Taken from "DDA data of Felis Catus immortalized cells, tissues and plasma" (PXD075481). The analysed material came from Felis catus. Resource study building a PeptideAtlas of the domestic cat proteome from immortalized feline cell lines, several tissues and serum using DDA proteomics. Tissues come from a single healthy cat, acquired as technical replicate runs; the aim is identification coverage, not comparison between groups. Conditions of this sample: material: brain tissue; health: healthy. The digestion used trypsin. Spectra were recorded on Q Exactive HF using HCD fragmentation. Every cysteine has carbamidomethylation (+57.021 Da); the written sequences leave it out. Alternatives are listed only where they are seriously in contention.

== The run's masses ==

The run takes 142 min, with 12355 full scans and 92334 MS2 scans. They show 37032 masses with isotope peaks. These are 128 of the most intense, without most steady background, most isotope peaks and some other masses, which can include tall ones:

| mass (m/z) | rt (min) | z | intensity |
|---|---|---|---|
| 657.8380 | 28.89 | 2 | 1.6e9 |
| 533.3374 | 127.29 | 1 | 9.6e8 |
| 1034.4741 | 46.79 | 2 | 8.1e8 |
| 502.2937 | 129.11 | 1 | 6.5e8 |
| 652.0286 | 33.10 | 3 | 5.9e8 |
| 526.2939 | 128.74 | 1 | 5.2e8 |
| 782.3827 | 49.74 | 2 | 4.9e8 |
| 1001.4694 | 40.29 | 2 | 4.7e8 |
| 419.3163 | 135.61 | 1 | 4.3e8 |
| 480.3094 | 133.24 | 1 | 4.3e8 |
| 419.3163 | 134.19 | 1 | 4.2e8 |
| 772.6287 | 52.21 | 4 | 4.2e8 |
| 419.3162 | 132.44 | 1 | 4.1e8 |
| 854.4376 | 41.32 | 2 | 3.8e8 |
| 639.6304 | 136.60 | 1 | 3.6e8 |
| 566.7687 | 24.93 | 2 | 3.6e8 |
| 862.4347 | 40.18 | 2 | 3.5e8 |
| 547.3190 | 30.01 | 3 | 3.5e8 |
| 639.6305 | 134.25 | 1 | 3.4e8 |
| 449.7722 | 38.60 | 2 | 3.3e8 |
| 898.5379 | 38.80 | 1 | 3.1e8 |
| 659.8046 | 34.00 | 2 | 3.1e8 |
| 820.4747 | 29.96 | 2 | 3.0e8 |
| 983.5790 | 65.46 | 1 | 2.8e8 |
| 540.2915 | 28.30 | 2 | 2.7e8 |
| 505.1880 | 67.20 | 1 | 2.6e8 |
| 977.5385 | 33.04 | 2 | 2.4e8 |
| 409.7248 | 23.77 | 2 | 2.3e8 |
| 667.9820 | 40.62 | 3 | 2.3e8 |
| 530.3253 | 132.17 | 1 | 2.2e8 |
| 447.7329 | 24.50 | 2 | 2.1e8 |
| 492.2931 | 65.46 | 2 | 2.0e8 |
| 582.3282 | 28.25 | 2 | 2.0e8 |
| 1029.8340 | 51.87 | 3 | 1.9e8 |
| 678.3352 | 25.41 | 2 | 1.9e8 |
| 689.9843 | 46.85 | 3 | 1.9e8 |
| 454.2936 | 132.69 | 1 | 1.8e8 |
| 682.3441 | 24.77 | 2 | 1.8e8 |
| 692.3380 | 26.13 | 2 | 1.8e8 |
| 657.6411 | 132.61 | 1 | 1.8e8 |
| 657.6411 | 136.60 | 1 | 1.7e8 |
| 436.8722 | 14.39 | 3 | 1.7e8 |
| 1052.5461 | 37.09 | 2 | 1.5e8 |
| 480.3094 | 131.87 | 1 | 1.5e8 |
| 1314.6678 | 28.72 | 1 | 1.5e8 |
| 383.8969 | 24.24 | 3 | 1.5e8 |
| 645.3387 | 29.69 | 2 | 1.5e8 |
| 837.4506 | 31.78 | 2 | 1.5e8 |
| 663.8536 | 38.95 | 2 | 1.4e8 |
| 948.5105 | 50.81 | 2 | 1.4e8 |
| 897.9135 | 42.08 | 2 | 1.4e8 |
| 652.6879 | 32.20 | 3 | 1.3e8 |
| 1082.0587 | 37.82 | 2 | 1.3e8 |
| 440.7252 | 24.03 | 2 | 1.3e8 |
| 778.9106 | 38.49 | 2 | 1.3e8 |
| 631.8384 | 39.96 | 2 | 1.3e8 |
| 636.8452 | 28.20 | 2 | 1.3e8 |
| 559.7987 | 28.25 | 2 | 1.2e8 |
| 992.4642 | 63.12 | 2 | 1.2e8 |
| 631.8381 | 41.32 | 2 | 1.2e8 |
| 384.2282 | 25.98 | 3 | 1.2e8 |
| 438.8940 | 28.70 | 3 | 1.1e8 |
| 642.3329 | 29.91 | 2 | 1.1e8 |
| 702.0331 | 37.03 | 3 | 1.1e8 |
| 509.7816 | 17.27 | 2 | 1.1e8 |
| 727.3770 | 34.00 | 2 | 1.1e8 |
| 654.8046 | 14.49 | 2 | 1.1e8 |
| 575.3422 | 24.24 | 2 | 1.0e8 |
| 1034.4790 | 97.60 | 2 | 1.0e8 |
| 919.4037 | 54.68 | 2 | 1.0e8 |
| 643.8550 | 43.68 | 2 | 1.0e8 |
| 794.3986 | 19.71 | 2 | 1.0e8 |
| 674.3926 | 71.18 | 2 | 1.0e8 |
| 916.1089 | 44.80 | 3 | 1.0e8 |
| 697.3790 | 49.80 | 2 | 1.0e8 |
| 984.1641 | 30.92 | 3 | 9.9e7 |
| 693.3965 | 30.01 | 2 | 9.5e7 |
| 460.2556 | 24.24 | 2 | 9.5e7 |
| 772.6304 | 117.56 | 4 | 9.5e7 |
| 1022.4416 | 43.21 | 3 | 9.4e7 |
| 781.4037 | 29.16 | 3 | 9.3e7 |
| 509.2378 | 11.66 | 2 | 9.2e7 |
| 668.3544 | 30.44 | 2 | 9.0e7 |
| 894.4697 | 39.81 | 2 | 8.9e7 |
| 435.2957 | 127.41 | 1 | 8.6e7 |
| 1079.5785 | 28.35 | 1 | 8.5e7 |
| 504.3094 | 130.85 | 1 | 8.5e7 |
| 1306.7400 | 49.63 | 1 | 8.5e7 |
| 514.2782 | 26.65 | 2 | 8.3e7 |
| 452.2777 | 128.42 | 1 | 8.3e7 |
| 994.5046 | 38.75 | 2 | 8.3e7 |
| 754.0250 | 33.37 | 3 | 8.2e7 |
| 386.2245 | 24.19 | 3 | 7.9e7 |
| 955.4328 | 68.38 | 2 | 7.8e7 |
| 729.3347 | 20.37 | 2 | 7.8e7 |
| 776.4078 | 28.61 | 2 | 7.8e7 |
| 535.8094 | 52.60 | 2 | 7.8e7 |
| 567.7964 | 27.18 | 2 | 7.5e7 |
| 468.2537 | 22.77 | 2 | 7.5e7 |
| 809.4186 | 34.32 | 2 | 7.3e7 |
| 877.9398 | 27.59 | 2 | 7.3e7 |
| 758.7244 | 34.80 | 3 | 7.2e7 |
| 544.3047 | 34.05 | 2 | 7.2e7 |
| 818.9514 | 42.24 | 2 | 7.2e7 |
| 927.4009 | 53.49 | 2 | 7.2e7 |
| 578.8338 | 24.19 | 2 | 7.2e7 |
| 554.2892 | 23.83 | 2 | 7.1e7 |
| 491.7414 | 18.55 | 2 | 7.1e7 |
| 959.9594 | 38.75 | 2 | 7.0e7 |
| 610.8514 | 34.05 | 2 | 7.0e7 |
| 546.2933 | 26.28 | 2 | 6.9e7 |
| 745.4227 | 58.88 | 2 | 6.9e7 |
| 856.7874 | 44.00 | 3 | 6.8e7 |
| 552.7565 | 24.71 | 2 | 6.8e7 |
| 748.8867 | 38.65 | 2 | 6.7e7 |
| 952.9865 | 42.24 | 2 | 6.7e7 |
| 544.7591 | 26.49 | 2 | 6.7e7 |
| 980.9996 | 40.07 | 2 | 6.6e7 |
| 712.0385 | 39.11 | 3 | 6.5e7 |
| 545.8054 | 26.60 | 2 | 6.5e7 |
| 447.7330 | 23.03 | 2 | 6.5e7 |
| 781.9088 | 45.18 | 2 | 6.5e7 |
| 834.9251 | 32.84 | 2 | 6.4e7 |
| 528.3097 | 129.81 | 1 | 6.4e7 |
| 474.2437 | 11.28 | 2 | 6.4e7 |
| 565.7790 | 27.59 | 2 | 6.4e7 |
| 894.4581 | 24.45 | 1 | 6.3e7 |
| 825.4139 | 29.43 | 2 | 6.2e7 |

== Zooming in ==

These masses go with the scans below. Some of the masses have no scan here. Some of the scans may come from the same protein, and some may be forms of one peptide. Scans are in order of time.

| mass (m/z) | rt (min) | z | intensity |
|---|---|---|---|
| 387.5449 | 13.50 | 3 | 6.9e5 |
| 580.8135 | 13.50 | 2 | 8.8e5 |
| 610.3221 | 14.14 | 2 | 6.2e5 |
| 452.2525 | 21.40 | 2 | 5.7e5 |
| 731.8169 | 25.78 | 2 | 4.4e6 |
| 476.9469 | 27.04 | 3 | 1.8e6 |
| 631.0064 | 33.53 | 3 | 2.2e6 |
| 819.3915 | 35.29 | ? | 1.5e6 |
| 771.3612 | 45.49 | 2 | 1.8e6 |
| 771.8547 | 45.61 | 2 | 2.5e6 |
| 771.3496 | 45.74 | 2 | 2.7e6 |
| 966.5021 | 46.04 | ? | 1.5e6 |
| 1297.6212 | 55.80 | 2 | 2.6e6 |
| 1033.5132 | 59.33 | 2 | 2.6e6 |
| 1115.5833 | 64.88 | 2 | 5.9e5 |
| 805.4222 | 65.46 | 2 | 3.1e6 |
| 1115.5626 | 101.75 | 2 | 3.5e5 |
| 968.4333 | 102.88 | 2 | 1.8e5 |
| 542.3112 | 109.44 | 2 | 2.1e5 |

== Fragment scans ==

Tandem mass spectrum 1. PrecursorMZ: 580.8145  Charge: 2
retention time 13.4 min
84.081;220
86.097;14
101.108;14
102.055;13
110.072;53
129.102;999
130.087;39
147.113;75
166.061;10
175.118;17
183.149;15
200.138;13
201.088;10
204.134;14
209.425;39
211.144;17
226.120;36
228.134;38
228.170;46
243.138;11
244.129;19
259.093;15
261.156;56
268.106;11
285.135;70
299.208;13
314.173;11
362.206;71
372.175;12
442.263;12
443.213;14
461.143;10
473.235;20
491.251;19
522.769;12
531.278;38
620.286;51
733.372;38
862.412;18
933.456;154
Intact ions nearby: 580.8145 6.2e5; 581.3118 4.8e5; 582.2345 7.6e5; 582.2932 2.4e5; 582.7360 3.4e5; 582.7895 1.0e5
Interpretation: VKAELEETNK [0.99]
Marked peaks:
147.11,y1+
261.16,y2+
362.21,y3+
491.25,y4+
620.29,y5+
733.37,y6+
862.41,y7+
933.46,y8+
531.28,y9++
228.17,b2+
299.21,b3+
129.10,y1-H2O+
130.09,y1-NH3+
244.13,y2-NH3+
473.24,y4-H2O+
522.77,y9-NH3++
211.14,b2-NH3+
314.17,int AEL
372.18,int ELE
442.26,int KAEL
443.21,int AELE
84.08,imm. K-NH3
86.10,imm. L/I
101.11,imm. K
102.06,imm. E

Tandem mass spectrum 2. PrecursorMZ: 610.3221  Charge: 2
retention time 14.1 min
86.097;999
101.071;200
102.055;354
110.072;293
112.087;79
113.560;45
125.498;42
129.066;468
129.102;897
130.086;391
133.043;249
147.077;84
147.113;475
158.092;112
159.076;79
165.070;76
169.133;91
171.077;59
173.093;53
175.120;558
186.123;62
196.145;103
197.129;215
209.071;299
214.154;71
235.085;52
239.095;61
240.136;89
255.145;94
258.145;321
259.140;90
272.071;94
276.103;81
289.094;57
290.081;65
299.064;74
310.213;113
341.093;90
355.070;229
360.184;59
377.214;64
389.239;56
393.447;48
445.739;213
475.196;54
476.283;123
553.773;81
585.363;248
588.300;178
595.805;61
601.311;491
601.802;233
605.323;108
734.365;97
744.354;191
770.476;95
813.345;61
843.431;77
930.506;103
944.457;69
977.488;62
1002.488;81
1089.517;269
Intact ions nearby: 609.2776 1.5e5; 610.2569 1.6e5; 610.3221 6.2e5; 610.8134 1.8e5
Interpretation: ISEREEVTTR [0.99]
Marked peaks:
175.12,y1+
377.21,y3+
476.28,y4+
605.32,y5+
734.37,y6+
445.74,y7++
553.77,y9++
744.35,b6+
843.43,b7+
944.46,b8+
158.09,y1-NH3+
259.14,y2-NH3+
360.18,y3-NH3+
588.30,y5-NH3+
1002.49,y8-NH3+
1089.52,y9-NH3+
601.31,p-H2O++
601.80,p-NH3++
86.10,imm. L/I
102.06,imm. E
112.09,imm. R-NH3

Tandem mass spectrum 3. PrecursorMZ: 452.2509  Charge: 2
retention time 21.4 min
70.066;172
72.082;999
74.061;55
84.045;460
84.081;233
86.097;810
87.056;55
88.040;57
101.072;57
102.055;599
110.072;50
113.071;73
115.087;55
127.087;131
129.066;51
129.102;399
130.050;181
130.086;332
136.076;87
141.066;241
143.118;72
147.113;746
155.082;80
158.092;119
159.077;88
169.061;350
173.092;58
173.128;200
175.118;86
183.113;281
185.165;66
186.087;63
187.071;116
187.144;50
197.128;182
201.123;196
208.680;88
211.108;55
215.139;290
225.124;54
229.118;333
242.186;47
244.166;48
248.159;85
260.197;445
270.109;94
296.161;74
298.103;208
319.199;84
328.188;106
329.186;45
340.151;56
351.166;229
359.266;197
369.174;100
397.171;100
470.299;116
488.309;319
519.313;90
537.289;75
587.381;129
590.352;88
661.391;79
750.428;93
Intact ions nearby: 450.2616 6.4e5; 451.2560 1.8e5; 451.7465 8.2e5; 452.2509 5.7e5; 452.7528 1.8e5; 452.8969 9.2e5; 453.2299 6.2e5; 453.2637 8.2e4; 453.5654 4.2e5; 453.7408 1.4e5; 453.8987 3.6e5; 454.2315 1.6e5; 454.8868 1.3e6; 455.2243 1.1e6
Interpretation: ELAASLATK [0.90] or EGEVEVLK isolated at M+1 [0.05]
Marked peaks for the first candidate:
147.11,y1+
248.16,y2+
319.20,y3+
519.31,y5+
590.35,y6+
661.39,y7+
129.10,y1-H2O+
130.09,y1-NH3+
225.12,b2-H2O+
296.16,b3-H2O+
102.06,a1+
215.14,a2+
74.06,imm. T
84.05,imm. E-H2O
84.08,imm. K-NH3
86.10,imm. L/I

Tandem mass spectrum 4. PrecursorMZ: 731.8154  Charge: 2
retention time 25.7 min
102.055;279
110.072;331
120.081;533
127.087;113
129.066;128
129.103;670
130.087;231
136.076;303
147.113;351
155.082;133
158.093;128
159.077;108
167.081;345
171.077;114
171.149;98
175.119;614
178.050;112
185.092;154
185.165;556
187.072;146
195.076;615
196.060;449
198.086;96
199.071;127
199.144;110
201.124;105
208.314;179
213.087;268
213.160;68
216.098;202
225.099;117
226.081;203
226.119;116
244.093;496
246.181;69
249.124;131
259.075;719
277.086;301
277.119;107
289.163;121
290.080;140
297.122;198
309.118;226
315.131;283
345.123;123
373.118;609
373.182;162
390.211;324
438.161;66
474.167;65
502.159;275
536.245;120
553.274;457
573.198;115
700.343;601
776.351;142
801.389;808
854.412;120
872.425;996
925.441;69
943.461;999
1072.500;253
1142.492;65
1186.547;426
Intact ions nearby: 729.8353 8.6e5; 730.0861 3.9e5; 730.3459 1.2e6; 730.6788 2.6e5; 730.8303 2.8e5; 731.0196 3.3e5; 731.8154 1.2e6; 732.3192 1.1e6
Interpretation: EM[Oxidation]NEAATFYTNR [0.99]
Marked peaks:
175.12,y1+
289.16,y2+
390.21,y3+
553.27,y4+
700.34,y5+
801.39,y6+
872.43,y7+
943.46,y8+
1072.50,y9+
1186.55,y10+
277.09,b2+
158.09,y1-NH3+
373.18,y3-NH3+
536.25,y4-NH3+
854.41,y7-H2O+
213.09,b2-CH4SO+
259.08,b2-H2O+
373.12,b3-H2O+
502.16,b4-H2O+
573.20,b5-H2O+
102.06,a1+
198.09,int TN-H2O
216.10,int TN
226.08,int NE-H2O
244.09,int NE
249.12,int TF
297.12,int NEA-H2O
315.13,int NEA
120.08,imm. F
136.08,imm. Y

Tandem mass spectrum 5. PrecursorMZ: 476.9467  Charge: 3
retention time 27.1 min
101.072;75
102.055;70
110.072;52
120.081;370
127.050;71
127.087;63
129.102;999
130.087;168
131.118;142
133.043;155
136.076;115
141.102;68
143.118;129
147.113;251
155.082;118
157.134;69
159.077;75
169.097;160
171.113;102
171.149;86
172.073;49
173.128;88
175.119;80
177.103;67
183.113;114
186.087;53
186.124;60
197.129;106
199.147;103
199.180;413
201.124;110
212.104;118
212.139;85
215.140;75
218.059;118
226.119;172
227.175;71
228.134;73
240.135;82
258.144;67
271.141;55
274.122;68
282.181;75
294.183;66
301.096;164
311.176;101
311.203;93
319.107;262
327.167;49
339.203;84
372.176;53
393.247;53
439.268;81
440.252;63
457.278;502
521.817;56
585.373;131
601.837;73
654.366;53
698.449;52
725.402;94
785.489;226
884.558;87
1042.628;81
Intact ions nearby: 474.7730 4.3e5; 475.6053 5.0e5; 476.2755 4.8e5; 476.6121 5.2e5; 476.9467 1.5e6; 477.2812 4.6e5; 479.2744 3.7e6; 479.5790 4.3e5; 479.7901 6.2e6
Interpretation: ILCGTVSIKPNVK [0.99]
Marked peaks:
147.11,y1+
457.28,y4+
585.37,y5+
785.49,y7+
393.25,y7++
884.56,y8+
1042.63,y10+
521.82,y10++
601.84,y11++
227.18,b2+
129.10,y1-H2O+
130.09,y1-NH3+
439.27,y4-H2O+
440.25,y4-NH3+
199.18,a2+
240.14,int GTV-H2O
258.14,int GTV
301.10,int CGT-H2O
319.11,int CGT
133.04,imm. C(cam)

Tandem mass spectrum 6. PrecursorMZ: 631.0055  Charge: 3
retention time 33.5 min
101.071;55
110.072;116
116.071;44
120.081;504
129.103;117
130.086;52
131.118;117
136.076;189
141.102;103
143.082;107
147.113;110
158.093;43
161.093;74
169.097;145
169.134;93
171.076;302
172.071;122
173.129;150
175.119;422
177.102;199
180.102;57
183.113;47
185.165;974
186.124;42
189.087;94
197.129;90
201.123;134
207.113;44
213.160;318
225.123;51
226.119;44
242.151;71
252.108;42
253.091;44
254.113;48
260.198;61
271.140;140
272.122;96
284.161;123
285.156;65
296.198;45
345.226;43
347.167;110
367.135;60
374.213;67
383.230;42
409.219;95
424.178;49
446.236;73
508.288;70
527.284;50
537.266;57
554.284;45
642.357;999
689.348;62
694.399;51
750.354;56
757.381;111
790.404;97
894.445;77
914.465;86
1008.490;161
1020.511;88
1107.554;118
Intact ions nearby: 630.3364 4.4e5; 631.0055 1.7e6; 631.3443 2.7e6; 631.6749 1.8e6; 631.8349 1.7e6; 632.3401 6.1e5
Interpretation: LVTSIGNVVNHDPVVGDR [0.99]
Marked peaks:
175.12,y1+
347.17,y3+
446.24,y4+
642.36,y6+
757.38,y7+
894.45,y8+
1008.49,y9+
1107.55,y10+
554.28,y10++
689.35,y13++
213.16,b2+
158.09,y1-NH3+
296.20,b3-H2O+
383.23,b4-H2O+
185.17,a2+
161.09,int TS-CO
169.13,int PV-CO
171.08,int TS-H2O
172.07,int GN
173.13,int VT-CO
183.11,int VT-H2O
189.09,int TS
197.13,int PV
201.12,int VT
252.11,int NH
253.09,int HD
271.14,int GNV
272.12,int VGD
285.16,int IGN
367.14,int NHD
110.07,imm. H

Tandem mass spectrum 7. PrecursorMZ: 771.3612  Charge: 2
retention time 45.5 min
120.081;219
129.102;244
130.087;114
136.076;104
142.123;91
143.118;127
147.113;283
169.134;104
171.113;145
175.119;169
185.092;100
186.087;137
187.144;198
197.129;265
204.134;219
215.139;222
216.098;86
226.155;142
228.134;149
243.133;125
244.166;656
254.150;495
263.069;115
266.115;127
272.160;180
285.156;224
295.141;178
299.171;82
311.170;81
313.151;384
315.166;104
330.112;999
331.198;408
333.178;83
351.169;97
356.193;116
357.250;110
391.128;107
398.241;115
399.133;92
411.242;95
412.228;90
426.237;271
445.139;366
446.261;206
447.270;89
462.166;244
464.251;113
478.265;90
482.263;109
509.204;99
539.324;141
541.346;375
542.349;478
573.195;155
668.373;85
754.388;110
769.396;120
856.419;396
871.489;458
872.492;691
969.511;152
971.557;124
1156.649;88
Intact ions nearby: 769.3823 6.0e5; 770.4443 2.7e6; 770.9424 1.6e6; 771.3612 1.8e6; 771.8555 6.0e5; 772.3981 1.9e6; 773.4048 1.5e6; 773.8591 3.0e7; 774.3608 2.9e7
Interpretation: [Gln->pyro-Glu]-QAM[Oxidation]DQISSGFFSPK [0.99]
Marked peaks:
147.11,y1+
244.17,y2+
331.20,y3+
478.27,y4+
769.40,y7+
856.42,y8+
969.51,y9+
330.11,b3+
445.14,b4+
573.20,b5+
129.10,y1-H2O+
130.09,y1-NH3+
226.16,y2-H2O+
266.12,b3-CH4SO+
391.13,int M[Oxidation]DQ
462.17,int AM[Oxidation]DQ
120.08,imm. F
Probable second peptide in the scan: LTGLNAVPSQILEGK (2+), giving y2+ 204.13, b2+ 215.14, b3+ 272.16, y3+ 333.18, y4+ 446.26, y8+ 871.49

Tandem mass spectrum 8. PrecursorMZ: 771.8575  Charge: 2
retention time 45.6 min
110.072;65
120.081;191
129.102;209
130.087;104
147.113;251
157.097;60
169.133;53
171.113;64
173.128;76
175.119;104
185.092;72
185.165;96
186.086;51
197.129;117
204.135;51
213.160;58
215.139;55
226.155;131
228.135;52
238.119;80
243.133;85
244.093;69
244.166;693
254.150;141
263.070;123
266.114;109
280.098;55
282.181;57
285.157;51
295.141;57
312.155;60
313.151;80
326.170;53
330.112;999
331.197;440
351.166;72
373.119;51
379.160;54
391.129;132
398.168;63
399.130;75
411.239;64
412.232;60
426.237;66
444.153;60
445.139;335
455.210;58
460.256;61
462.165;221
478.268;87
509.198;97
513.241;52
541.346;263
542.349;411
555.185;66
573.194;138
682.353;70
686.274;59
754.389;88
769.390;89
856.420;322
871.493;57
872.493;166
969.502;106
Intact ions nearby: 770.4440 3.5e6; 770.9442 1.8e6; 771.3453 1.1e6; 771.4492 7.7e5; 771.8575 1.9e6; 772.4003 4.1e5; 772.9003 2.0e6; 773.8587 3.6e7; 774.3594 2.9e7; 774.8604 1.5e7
Relative to scan 7, this peptide measures about 0.99 Da heavier. Recurring here: scan 7's y1+, y2+, y3+, y4+, y7+, y8+ and y9+.
Interpretation: QAMDQISSGFFSPK [0.99]
Marked peaks:
147.11,y1+
244.17,y2+
331.20,y3+
478.27,y4+
682.35,y6+
769.39,y7+
856.42,y8+
969.50,y9+
129.10,y1-H2O+
130.09,y1-NH3+
226.16,y2-H2O+
460.26,y4-H2O+
379.16,int SSGF
120.08,imm. F

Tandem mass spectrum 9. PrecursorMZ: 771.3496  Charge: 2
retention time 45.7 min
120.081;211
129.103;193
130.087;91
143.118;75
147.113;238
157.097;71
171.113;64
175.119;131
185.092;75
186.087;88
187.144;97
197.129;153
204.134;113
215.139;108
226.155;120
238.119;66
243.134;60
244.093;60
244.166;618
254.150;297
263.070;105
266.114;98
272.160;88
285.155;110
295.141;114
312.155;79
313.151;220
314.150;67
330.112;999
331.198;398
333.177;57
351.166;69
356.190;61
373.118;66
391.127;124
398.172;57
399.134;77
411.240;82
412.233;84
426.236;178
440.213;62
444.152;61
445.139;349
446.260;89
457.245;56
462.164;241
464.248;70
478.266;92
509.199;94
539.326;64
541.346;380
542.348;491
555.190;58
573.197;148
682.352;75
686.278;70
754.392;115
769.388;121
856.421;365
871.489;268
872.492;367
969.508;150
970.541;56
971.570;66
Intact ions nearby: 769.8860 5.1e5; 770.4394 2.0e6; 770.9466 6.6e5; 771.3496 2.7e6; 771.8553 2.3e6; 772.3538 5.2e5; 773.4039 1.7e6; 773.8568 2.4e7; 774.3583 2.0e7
Same precursor as scan 7 and at about the same time. Shared peaks include that scan's b5+, y1+, y2+, y3+, y4+, y7+, y8+ and y9+.
Interpretation: [Gln->pyro-Glu]-QAM[Oxidation]DQISSGFFSPK [0.99]
Marked peaks:
147.11,y1+
244.17,y2+
331.20,y3+
478.27,y4+
682.35,y6+
769.39,y7+
856.42,y8+
969.51,y9+
330.11,b3+
445.14,b4+
573.20,b5+
686.28,b6+
129.10,y1-H2O+
130.09,y1-NH3+
226.16,y2-H2O+
266.11,b3-CH4SO+
509.20,b5-CH4SO+
555.19,b5-H2O+
391.13,int M[Oxidation]DQ
462.16,int AM[Oxidation]DQ
120.08,imm. F
Probable second peptide in the scan: LTGLNAVPSQILEGK (2+), giving y2+ 204.13, b2+ 215.14, b3+ 272.16, y3+ 333.18, y4+ 446.26, y8+ 871.49

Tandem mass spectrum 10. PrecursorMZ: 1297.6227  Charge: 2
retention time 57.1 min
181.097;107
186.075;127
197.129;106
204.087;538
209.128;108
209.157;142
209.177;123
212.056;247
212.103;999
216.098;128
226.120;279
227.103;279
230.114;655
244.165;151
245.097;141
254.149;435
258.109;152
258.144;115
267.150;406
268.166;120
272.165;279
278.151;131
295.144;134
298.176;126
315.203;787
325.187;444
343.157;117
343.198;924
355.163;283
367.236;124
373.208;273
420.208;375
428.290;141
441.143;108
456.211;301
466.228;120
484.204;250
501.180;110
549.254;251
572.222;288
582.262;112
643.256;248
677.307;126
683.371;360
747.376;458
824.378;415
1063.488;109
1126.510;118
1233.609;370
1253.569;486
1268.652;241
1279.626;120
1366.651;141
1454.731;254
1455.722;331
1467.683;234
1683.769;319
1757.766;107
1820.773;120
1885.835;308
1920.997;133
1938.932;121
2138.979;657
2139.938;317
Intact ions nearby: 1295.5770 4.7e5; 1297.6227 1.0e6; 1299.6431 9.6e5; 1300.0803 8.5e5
Interpretation: ASAILPGVSDSETLSNEVFQESGEK [0.99]
Marked peaks:
420.21,y4+
549.25,y5+
677.31,y6+
824.38,y7+
1253.57,y11+
1366.65,y12+
1467.68,y13+
1683.77,y15+
1885.84,y17+
2138.98,y20+
230.11,b3+
343.20,b4+
258.14,y2-H2O+
212.10,b3-H2O+
325.19,b4-H2O+
315.20,a4+
254.15,int PGV
268.17,int LPG
367.24,int LPGV
456.21,int PGVSD

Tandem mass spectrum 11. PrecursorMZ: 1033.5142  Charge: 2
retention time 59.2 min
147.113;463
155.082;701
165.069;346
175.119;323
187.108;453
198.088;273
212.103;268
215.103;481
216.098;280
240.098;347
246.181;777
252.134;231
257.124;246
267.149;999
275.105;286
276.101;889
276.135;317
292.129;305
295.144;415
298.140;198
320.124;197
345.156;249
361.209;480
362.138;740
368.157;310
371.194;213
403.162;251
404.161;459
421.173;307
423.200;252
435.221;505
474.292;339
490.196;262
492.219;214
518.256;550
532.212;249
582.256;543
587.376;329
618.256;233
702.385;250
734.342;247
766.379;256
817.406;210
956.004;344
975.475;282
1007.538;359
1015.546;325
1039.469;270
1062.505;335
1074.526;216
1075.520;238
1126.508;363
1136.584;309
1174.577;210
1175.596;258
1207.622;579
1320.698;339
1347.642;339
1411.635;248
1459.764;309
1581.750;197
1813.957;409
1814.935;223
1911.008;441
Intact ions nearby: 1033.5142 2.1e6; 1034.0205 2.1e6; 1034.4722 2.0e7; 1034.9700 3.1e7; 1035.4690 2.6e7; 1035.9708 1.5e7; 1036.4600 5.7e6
Interpretation: DVM[Oxidation]QQQLAEYQELLDVK [0.99]
Marked peaks:
147.11,y1+
246.18,y2+
361.21,y3+
474.29,y4+
587.38,y5+
1007.54,y8+
1136.58,y9+
1207.62,y10+
1320.70,y11+
215.10,b2+
362.14,b3+
490.20,b4+
618.26,b5+
298.14,b3-CH4SO+
187.11,a2+
371.19,int QEL
403.16,int EYQ-H2O
404.16,int M[Oxidation]QQ
421.17,int EYQ

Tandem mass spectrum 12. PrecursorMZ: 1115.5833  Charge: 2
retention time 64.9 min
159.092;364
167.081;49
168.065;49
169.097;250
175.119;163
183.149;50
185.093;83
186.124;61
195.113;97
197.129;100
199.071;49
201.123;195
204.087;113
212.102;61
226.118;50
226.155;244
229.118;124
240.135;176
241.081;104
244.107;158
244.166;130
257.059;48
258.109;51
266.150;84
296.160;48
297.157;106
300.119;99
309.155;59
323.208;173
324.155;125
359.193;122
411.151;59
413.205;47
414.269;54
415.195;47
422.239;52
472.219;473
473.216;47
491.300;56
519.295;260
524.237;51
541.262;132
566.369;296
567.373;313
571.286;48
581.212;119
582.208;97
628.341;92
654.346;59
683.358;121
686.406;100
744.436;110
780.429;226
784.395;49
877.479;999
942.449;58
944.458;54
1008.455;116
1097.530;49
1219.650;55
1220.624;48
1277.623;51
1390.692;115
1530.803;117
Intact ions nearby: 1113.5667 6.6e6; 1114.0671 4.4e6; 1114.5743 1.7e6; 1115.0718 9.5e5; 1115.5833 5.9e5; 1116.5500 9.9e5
Interpretation: DIWGVEPSDLQIPPPNLPKD [0.90]
Marked peaks:
359.19,y3+
780.43,y7+
877.48,y8+
1530.80,y14+
229.12,b2+
415.20,b3+
472.22,b4+
571.29,b5+
201.12,a2+
300.12,int PSD
309.16,int PPN
413.21,int VEPS
422.24,int PPNL
519.30,int PPPNL
541.26,int PSDLQ
654.35,int PSDLQI
159.09,imm. W

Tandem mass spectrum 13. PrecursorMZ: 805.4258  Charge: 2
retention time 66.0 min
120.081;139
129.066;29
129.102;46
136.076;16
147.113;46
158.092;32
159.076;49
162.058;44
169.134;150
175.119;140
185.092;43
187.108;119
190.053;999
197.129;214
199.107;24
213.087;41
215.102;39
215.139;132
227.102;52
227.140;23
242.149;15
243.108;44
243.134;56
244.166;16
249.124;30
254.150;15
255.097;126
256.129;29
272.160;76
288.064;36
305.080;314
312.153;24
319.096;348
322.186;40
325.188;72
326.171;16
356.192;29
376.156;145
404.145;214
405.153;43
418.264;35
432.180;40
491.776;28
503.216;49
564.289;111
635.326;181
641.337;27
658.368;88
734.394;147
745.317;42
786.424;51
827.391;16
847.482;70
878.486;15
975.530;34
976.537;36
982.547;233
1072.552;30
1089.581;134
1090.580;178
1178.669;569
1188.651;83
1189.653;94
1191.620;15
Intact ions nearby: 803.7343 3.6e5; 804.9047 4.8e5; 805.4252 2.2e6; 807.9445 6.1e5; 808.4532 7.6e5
Interpretation: unassigned

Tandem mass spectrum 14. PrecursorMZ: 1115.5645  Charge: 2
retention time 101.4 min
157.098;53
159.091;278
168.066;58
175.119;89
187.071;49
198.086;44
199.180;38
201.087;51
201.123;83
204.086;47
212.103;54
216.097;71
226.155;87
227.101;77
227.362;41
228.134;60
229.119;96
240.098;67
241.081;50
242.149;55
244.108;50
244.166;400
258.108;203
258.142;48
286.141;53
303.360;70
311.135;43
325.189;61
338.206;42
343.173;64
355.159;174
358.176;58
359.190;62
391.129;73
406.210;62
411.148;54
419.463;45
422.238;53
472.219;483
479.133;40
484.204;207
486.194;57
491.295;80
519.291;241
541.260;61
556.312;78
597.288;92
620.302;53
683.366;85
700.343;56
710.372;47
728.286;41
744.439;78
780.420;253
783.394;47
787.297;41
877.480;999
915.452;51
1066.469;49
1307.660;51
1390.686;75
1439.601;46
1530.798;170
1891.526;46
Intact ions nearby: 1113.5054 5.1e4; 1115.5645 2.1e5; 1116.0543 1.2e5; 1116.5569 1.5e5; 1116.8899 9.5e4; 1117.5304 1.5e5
The same precursor as scan 12, but 37 min later. Shared peaks include that scan's b2+, b4+, y3+, y7+, y8+ and y14+.
Interpretation: DIWGVEPSDLQIPPPNLPKD [0.70]
Marked peaks:
359.19,y3+
683.37,y6+
780.42,y7+
877.48,y8+
1530.80,y14+
229.12,b2+
472.22,b4+
700.34,b6+
201.12,a2+
286.14,int GVE
325.19,int PNL
343.17,int WGV
406.21,int PPPN
422.24,int PPNL
519.29,int PPPNL
541.26,int PSDLQ
159.09,imm. W

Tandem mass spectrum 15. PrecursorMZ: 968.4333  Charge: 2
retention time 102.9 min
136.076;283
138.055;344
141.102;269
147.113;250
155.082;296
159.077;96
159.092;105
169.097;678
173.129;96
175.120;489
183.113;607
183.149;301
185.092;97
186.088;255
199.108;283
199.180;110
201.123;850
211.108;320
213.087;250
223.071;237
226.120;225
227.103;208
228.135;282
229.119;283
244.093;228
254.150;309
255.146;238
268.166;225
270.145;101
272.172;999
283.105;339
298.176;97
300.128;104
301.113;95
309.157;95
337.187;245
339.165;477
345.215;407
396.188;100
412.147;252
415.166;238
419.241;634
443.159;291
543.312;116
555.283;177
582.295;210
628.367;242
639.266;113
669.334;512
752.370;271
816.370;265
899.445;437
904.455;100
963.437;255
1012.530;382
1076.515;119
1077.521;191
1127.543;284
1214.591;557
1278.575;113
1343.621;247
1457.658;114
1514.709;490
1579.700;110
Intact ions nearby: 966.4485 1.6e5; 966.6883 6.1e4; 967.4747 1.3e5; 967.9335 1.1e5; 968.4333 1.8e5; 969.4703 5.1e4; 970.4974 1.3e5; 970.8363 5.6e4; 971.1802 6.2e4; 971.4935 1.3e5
Interpretation: unassigned

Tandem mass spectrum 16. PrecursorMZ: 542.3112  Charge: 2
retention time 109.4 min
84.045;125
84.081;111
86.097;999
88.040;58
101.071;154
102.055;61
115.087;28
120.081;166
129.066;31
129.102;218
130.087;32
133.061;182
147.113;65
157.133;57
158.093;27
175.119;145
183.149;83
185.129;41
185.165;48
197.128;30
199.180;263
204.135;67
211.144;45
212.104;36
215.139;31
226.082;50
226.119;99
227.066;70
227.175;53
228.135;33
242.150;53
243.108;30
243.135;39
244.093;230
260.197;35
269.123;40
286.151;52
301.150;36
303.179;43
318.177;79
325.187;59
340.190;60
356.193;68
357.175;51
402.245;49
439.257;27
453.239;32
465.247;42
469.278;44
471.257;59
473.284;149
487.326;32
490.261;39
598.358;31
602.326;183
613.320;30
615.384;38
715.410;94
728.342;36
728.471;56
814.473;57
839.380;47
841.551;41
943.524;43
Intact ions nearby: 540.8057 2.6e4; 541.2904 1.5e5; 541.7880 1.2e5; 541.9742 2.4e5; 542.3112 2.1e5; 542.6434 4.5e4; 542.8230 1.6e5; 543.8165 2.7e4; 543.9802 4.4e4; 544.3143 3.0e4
Interpretation: SAPLEIGLQR [0.65]
Marked peaks:
175.12,y1+
303.18,y2+
473.28,y4+
715.41,y6+
158.09,y1-NH3+
286.15,y2-NH3+
228.14,a3+
84.05,imm. E-H2O
86.10,imm. L/I
101.07,imm. Q
102.06,imm. E
Probable second peptide in the scan: DQLIQNLLK (2+), giving y1+ 147.11, b2+ 244.09, y2+ 260.20, b3+ 357.18, y4+ 487.33, y5+ 615.38, y6+ 728.47, y7+ 841.55

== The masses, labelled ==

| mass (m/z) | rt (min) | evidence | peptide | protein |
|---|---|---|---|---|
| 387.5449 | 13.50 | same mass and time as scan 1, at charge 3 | VKAELEETNK | LMNB2 |
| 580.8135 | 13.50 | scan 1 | VKAELEETNK | LMNB2 |
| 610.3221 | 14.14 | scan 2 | ISEREEVTTR | LMNB2 |
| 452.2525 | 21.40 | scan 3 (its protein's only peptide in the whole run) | ELAASLATK | DHRS7B (rests on one peptide) |
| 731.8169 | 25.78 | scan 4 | EM[Oxidation]NEAATFYTNR | CAP2 |
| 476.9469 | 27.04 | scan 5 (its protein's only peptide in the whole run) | ILCGTVSIKPNVK | FMO3 (rests on one peptide) |
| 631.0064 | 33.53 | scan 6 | LVTSIGNVVNHDPVVGDR | PYGL |
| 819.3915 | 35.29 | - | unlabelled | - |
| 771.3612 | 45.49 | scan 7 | [Gln->pyro-Glu]-QAM[Oxidation]DQISSGFFSPK | PYGL |
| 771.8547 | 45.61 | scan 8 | QAMDQISSGFFSPK | PYGL |
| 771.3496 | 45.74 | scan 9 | [Gln->pyro-Glu]-QAM[Oxidation]DQISSGFFSPK | PYGL |
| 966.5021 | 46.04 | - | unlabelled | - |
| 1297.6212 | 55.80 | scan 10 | ASAILPGVSDSETLSNEVFQESGEK | NIBAN1 |
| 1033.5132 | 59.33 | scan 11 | DVM[Oxidation]QQQLAEYQELLDVK | LMNB2 |
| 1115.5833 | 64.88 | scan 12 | DIWGVEPSDLQIPPPNLPKD | PYGL |
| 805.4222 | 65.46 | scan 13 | unlabelled | - |
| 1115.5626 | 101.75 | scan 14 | DIWGVEPSDLQIPPPNLPKD (uncertain) | PYGL, if the peptide is right |
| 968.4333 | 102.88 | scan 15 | unlabelled | - |
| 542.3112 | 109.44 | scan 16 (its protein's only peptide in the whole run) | SAPLEIGLQR (uncertain) | CDC73, if the peptide is right (rests on one peptide) |

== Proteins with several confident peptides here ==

- Scans 1, 2 and 11: 3 peptides of Lamin B2 (LMNB2, A0ABI7YKX7). These scans cover residues 90-99, 136-145 and 377-393 of its 704 residues.
- Scans 6, 7, 8, 9 and 12: 3 peptides of Alpha-1,4 glucan phosphorylase (PYGL, A0ABI7VWS2). These scans cover residues 653-670, 771-784 and 854-873 of its 873 residues. Scan 14 may belong here too.